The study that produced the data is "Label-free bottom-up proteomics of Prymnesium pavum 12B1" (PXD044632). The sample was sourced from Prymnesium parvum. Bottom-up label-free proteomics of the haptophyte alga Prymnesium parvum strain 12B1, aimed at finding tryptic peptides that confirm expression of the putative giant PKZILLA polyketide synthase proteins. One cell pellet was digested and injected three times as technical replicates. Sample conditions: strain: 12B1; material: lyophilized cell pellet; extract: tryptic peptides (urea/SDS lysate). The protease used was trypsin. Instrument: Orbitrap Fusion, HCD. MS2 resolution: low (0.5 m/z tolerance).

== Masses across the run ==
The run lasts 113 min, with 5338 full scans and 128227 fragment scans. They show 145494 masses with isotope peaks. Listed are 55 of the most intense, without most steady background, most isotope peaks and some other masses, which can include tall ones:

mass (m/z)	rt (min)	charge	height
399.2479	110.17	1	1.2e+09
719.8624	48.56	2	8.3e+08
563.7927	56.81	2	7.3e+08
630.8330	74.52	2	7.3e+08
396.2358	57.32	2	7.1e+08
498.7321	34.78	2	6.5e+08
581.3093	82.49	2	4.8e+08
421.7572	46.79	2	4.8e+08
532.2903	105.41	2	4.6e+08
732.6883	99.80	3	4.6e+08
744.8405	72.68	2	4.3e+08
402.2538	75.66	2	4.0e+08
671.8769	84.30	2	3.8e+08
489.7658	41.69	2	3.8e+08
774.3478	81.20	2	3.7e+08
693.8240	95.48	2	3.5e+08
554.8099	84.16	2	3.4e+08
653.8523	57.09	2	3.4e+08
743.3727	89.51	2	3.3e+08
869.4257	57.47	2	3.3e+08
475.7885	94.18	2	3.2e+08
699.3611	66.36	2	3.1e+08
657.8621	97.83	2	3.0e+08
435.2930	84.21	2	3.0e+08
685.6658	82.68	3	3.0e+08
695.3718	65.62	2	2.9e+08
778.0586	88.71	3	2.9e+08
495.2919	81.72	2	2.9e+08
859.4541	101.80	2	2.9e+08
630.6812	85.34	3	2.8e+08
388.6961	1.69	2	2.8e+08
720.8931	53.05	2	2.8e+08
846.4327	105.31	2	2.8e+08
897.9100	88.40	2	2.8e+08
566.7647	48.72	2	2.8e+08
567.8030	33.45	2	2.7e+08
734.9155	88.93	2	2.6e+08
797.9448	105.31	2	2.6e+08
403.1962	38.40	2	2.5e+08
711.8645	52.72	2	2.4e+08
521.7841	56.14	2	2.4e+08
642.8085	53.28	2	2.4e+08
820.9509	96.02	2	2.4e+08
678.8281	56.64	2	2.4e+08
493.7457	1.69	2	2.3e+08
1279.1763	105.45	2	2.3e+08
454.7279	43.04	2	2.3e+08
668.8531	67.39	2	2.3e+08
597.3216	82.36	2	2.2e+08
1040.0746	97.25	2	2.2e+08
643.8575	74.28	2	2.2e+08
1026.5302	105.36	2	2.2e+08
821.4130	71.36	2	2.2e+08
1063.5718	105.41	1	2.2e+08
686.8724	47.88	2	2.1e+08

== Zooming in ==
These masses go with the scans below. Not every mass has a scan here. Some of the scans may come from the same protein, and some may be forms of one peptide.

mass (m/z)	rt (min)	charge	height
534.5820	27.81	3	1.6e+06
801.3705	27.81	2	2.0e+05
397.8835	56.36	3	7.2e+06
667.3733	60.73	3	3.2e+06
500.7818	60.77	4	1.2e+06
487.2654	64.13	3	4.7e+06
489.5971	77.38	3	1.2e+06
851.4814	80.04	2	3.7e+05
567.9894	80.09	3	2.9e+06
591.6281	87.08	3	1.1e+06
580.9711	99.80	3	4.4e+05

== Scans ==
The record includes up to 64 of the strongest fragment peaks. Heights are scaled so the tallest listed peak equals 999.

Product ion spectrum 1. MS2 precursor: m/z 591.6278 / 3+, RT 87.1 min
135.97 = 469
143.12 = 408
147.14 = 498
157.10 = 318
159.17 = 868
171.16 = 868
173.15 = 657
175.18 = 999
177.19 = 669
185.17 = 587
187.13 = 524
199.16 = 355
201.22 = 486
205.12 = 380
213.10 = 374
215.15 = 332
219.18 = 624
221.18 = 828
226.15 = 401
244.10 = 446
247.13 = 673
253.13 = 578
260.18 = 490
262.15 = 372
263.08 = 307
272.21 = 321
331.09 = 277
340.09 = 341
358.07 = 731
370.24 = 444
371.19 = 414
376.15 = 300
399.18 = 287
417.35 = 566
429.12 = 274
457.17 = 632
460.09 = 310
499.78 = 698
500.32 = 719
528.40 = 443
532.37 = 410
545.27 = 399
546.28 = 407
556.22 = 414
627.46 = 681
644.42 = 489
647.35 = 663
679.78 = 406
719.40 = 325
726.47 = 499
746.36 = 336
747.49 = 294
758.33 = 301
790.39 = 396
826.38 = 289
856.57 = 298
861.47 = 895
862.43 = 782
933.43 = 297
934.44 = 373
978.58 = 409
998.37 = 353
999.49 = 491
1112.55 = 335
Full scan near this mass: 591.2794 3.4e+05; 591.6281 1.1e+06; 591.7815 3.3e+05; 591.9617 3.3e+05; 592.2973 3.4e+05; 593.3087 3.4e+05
Matched peaks:
y1: 175.18
y7: 861.47
y8++: 499.78
y5: 647.35
b8++: 457.17
y3: 417.35
y9++: 556.22
y4: 532.37
y11++: 679.78
y8: 998.37
y6: 746.36
b4-NH3 or y3-H2O: 399.18
Hits:
#1 QSSLFVIHDVDDIER (0.99)

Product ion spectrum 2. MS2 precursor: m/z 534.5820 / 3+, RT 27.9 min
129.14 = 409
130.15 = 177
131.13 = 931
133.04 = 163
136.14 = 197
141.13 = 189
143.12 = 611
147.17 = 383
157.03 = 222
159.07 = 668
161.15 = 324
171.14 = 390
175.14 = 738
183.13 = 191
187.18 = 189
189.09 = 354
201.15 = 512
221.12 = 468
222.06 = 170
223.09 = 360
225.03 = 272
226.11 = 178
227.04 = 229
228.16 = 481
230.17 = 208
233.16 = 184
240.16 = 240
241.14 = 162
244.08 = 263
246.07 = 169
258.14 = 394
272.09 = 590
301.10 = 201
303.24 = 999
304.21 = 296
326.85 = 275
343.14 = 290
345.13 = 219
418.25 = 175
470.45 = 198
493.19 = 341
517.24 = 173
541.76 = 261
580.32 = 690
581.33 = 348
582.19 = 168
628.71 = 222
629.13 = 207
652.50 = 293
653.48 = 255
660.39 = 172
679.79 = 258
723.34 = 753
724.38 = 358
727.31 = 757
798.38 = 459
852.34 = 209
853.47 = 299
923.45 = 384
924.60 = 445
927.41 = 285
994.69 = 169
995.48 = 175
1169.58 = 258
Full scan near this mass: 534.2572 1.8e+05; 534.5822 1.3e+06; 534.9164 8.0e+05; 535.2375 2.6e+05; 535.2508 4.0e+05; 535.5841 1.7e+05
Matched peaks:
y2: 303.24
a2: 131.13
y6: 723.34
y1: 175.14
b2: 159.07
y8: 923.45
y6 isotope: 724.38
y4: 581.33
y10++: 541.76
y1-H2O: 157.03
y12++: 628.71
y7: 852.34
immonium Y: 136.14
b2-H2O: 141.13
y3: 418.25
b3: 246.07
y4 isotope: 582.19
Hits:
#1 ASSTSSSAAEAAYDKR (0.99)

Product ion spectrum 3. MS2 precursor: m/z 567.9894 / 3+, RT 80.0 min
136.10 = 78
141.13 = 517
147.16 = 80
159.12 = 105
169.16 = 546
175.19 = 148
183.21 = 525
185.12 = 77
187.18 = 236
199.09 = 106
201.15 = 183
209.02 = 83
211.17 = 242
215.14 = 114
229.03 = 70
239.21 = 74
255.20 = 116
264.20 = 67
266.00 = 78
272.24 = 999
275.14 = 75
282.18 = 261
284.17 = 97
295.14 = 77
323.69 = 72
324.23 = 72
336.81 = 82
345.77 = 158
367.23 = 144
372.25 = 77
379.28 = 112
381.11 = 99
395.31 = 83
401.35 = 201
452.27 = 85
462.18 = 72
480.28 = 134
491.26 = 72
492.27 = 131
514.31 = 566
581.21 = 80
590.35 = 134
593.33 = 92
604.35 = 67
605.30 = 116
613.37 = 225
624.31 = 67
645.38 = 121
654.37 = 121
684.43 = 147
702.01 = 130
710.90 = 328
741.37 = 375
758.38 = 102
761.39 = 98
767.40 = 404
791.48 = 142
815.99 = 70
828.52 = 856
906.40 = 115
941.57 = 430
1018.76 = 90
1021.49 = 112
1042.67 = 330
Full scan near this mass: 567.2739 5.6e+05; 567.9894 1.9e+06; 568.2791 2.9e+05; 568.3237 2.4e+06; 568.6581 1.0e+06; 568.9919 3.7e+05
Matched peaks:
y2: 272.24
y8: 828.52
y4: 514.31
b2: 169.16
a2: 141.13
y9: 941.57
y15++: 767.40
y7: 741.37
y10: 1042.67
y14++: 710.90
b3: 282.18
y5: 613.37
y3: 401.35
y3++: 201.15
y1: 175.19
y6: 684.43
y11++: 590.35
y14-H2O++: 702.01
y13++: 654.37
y13-H2O++: 645.38
y2-NH3: 255.20
b8++: 381.11
b8: 761.39
b11: 1018.76
b5: 452.27
b4: 395.31
b8-H2O++: 372.25
y16++: 815.99
b3-H2O: 264.20
Hits:
#1 APLLGAHTLSGAVLEPR (0.99)

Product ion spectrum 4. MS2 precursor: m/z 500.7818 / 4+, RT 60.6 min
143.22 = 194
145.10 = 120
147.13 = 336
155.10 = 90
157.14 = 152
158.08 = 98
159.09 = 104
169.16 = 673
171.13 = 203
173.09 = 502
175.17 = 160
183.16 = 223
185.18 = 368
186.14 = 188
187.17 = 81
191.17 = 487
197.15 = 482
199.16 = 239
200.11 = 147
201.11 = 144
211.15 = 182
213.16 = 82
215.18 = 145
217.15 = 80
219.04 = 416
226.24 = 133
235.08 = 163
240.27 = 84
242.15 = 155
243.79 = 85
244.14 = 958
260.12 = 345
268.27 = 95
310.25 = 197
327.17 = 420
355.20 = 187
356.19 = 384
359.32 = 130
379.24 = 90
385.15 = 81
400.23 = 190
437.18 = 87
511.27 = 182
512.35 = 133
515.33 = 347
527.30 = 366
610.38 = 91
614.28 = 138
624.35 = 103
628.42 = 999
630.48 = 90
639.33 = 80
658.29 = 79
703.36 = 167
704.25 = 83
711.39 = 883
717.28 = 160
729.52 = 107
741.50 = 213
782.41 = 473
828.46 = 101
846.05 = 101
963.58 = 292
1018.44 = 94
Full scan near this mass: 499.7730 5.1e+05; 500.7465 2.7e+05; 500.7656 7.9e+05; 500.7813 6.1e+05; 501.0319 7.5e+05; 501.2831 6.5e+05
Matched peaks:
y7-H2O: 711.39
y5: 527.30
y2: 260.12
y1: 147.13
y9: 963.58
a2: 183.16
b3: 310.25
b2: 211.15
y2-H2O: 242.15
y3: 359.32
y7: 729.52
b6: 624.35
y16++: 846.05
y12++: 639.33
Hits:
#1 IPVISNVDAKPHSDPAVIK (0.99)

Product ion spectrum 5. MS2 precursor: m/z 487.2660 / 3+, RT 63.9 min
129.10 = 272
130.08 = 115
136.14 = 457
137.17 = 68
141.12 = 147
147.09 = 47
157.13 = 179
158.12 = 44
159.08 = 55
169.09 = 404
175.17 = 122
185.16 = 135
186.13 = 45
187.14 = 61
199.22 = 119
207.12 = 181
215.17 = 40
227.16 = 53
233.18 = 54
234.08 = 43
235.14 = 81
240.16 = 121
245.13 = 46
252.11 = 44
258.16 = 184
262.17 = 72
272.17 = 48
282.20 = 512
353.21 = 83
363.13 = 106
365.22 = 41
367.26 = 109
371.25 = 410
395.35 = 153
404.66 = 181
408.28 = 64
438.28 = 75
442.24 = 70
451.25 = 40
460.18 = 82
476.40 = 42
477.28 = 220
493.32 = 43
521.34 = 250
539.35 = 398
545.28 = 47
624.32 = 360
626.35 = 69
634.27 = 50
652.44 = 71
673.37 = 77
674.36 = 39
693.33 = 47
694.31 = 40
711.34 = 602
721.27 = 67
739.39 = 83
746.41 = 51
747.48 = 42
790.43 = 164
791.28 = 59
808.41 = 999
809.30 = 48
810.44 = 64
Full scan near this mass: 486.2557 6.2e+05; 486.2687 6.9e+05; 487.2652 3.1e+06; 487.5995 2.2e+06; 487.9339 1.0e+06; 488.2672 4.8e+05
Matched peaks:
y7: 808.41
y6: 711.34
b5: 539.35
y5: 624.32
b5-H2O: 521.34
y4: 477.28
b2: 258.16
y7++: 404.66
y1-H2O: 157.13
y7-H2O: 790.43
y1: 175.17
b2-H2O: 240.16
y3: 363.13
y4-NH3: 460.18
y2: 262.17
b6: 652.44
b4-H2O: 408.28
y7-H2O isotope: 791.28
y7 isotope: 809.30
y6-H2O: 693.33
y2-NH3: 245.13
Hits:
#1 EKPAIIPSFNTSR (0.99)

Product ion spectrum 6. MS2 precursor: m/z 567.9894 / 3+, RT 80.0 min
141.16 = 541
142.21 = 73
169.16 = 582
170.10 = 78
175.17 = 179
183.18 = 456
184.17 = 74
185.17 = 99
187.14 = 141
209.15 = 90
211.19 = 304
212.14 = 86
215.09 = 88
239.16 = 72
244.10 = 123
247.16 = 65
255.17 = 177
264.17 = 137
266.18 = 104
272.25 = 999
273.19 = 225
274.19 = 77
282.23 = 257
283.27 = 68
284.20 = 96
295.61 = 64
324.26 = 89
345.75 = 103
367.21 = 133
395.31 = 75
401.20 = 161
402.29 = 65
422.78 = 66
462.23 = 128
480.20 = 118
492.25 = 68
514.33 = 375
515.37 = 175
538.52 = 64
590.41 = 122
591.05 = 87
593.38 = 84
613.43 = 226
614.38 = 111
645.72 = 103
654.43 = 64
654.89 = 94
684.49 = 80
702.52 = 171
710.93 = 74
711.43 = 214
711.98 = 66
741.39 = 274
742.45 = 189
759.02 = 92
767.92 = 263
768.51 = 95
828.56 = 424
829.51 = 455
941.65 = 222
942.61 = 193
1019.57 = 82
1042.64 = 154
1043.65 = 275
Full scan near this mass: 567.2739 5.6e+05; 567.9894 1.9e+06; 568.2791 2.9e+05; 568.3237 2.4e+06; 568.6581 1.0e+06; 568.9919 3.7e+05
Same precursor as scan 3 and at about the same time. The peaks in common include that scan's y6, y7, y8, y9, y10, y11++, y13++ and y14++.
Matched peaks:
y2: 272.25
b2: 169.16
a2: 141.16
y8: 828.56
y4: 514.33
y7: 741.39
b3: 282.23
y5: 613.43
y9: 941.65
y1: 175.17
y2-NH3: 255.17
y4 isotope: 515.37
y3: 401.20
y10: 1042.64
b3-H2O: 264.17
y11++: 590.41
y5 isotope: 614.38
y6: 684.49
b4: 395.31
y14++: 710.93
y13++: 654.43
Hits:
#1 APLLGAHTLSGAVLEPR (0.99)

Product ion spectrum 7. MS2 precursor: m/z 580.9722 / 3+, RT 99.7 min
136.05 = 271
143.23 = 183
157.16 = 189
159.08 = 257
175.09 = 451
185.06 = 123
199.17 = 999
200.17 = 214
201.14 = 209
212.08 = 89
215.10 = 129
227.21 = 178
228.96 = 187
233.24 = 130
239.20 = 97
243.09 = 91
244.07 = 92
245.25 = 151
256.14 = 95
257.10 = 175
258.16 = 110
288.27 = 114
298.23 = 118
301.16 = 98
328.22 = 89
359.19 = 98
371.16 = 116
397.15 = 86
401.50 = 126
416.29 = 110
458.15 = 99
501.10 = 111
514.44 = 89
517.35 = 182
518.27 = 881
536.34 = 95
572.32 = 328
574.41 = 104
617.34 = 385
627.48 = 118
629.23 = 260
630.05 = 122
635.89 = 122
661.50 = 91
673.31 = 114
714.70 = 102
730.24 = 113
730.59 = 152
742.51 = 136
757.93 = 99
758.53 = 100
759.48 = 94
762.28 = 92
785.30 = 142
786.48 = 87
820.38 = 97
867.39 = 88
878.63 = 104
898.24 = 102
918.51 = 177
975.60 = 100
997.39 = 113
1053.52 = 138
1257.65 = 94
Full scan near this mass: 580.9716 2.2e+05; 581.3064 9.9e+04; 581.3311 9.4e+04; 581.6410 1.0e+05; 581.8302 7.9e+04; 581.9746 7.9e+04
Matched peaks:
a2: 199.17
y4: 518.27
y1: 175.09
y5: 617.34
y11++: 629.23
y1-H2O: 157.16
b2: 227.21
y9: 1053.52
b4: 371.16
y13++: 714.70
y14++: 757.93
y11: 1257.65
y7: 867.39
Hits:
#1 ILSGLGFADHLVPMDR (0.99)

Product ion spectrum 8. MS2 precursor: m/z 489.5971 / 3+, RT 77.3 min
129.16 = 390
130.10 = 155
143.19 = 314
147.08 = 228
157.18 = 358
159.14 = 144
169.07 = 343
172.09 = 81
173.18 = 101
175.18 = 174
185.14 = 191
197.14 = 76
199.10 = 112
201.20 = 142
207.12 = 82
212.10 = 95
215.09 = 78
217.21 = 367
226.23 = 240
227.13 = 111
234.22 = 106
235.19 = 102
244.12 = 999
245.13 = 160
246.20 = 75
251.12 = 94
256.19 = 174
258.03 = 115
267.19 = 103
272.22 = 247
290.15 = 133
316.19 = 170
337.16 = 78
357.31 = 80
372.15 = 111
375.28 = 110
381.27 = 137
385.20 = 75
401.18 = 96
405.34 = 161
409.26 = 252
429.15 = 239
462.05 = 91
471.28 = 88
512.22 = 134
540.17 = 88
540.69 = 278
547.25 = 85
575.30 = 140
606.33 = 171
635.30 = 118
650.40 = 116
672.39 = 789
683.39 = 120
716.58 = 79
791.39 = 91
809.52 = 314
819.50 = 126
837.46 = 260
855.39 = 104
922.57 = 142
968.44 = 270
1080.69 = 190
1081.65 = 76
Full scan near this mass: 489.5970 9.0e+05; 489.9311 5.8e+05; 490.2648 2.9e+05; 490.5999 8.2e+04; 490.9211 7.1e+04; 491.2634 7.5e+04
Matched peaks:
y2: 244.12
y6: 672.39
y1-H2O: 129.16
b2: 143.19
y7: 809.52
y10++: 540.69
y2-H2O: 226.23
y1: 147.08
y10: 1080.69
b3: 256.19
y11++: 606.33
y7++: 405.34
y8: 922.57
y5: 575.30
y8++: 462.05
y4-NH3: 471.28
y3: 357.31
y6++: 337.16
y10 isotope: 1081.65
Hits:
#1 AAIMSALHPSMLPK (0.99)

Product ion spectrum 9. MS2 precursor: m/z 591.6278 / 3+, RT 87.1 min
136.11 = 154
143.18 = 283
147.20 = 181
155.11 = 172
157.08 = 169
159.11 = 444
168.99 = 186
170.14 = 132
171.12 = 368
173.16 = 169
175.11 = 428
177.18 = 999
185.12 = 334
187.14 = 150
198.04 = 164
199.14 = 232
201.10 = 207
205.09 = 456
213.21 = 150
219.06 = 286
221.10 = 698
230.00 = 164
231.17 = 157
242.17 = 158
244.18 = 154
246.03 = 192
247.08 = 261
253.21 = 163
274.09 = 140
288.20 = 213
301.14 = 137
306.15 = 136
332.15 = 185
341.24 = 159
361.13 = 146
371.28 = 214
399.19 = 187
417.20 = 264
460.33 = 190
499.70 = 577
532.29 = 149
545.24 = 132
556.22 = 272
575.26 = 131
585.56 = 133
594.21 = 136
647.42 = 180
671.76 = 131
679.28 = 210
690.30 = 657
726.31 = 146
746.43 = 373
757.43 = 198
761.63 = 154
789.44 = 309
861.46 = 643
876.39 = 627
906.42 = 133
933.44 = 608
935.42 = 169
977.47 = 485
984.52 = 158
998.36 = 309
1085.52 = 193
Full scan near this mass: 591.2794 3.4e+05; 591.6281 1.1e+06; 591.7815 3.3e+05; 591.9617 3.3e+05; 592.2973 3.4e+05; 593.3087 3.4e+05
Same precursor as scan 1 and at about the same time. The peaks in common include that scan's y3, y4, y5, y6, y7, y8, y8++ and y9++.
Matched peaks:
y7: 861.46
y8++: 499.70
y1: 175.11
y6: 746.43
y8: 998.36
y9++: 556.22
y3: 417.20
b2-NH3: 199.14
y9+++: 371.28
y11++ or b12++: 679.28
b7-H2O: 757.43
b4-NH3 or y3-H2O: 399.19
y5: 647.42
y1-H2O: 157.08
b2-H2O: 198.04
y4: 532.29
b5-H2O: 545.24
Hits:
#1 QSSLFVIHDVDDIER (0.99)

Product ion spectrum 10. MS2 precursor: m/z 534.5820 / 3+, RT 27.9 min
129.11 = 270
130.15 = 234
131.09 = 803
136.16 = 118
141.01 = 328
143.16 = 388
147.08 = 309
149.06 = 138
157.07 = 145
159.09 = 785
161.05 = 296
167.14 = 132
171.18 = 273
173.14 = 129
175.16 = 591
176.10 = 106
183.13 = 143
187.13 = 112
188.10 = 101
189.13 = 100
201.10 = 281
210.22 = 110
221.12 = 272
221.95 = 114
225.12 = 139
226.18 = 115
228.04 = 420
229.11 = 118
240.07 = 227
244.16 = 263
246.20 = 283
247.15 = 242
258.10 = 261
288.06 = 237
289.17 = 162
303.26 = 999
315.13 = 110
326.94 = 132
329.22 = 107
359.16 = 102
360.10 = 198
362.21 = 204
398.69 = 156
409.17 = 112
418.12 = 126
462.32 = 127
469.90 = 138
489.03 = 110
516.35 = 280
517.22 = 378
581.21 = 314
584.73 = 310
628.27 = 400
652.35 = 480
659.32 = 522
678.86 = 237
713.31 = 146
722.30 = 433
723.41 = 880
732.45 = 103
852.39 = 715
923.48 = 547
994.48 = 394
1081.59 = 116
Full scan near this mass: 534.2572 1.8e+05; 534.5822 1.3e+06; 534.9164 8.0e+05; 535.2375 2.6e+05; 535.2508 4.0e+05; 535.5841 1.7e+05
Same precursor as scan 2 and at about the same time. Recurring here: that scan's y1, y2, y3, y4, y6, y7, y8 and y12++.
Matched peaks:
y2: 303.26
y6: 723.41
a2: 131.09
b2: 159.09
y7: 852.39
y1: 175.16
y8: 923.48
y5: 652.35
y14++: 722.30
y12++: 628.27
y9: 994.48
y4: 581.21
y11++: 584.73
b3: 246.20
y13++: 678.86
y6++: 362.21
y8++: 462.32
y3: 418.12
immonium Y: 136.16
y10: 1081.59
b4-H2O: 329.22
Hits:
#1 ASSTSSSAAEAAYDKR (0.99)

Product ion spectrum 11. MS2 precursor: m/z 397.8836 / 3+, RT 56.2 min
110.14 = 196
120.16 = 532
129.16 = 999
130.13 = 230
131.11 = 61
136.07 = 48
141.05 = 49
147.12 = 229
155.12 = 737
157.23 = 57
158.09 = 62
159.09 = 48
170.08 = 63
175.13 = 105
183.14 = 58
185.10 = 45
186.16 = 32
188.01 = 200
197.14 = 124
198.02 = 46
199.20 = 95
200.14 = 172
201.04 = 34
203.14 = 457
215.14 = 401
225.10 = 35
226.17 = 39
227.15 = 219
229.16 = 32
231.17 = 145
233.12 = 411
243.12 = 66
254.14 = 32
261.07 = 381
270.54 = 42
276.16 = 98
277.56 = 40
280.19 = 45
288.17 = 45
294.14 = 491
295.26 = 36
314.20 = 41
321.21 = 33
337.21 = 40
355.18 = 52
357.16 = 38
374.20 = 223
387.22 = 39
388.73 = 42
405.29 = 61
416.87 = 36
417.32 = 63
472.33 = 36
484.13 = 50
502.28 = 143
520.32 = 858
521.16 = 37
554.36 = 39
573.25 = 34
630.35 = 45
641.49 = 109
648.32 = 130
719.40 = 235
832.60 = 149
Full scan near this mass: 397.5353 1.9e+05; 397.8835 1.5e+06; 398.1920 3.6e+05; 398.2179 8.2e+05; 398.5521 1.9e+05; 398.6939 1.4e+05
Matched peaks:
y1-H2O: 129.16
y4: 520.32
immonium F: 120.16
y2: 294.14
a2: 203.14
y6: 719.40
y1: 147.12
y7: 832.60
b2: 231.17
y4-H2O: 502.28
y5: 648.32
y2-H2O: 276.16
y3-H2O: 405.29
y5-H2O: 630.35
y4 isotope: 521.16
y7++: 416.87
Hits:
#1 VMELAKPEFK (0.99)

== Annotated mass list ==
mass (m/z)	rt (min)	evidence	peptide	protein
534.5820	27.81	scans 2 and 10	ASSTSSSAAEAAYDKR	Altered inheritance of mitochondria protein 24, mitochondrial (A0AB34J4T9)
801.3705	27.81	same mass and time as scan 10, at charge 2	ASSTSSSAAEAAYDKR	Altered inheritance of mitochondria protein 24, mitochondrial (A0AB34J4T9)
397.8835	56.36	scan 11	VMELAKPEFK	Malonyl-CoA:ACP transacylase (MAT) domain-containing protein (A0AB34J9N8)
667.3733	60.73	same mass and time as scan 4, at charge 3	IPVISNVDAKPHSDPAVIK	Malonyl-CoA:ACP transacylase (MAT) domain-containing protein (A0AB34J9N8)
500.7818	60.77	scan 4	IPVISNVDAKPHSDPAVIK	Malonyl-CoA:ACP transacylase (MAT) domain-containing protein (A0AB34J9N8)
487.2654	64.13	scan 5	EKPAIIPSFNTSR	Uncharacterized protein (A0AB34JRV2)
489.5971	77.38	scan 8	AAIMSALHPSMLPK	Phospholipid/glycerol acyltransferase domain-containing protein (A0AB34IXA8)
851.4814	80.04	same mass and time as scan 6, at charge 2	APLLGAHTLSGAVLEPR	Electron transfer flavoprotein-ubiquinone oxidoreductase (A0AB34IT03)
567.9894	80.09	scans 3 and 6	APLLGAHTLSGAVLEPR	Electron transfer flavoprotein-ubiquinone oxidoreductase (A0AB34IT03)
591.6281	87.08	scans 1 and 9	QSSLFVIHDVDDIER	Transcriptional regulator (A0AB34JRF7)
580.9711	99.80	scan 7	ILSGLGFADHLVPMDR	Uncharacterized protein (A0AB34JQK8)

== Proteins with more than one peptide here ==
- Scans 4 and 11: 2 peptides of Malonyl-CoA:ACP transacylase (MAT) domain-containing protein (AB1Y20_002656, A0AB34J9N8). These scans cover residues 230-239 and 278-296 of its 351 residues.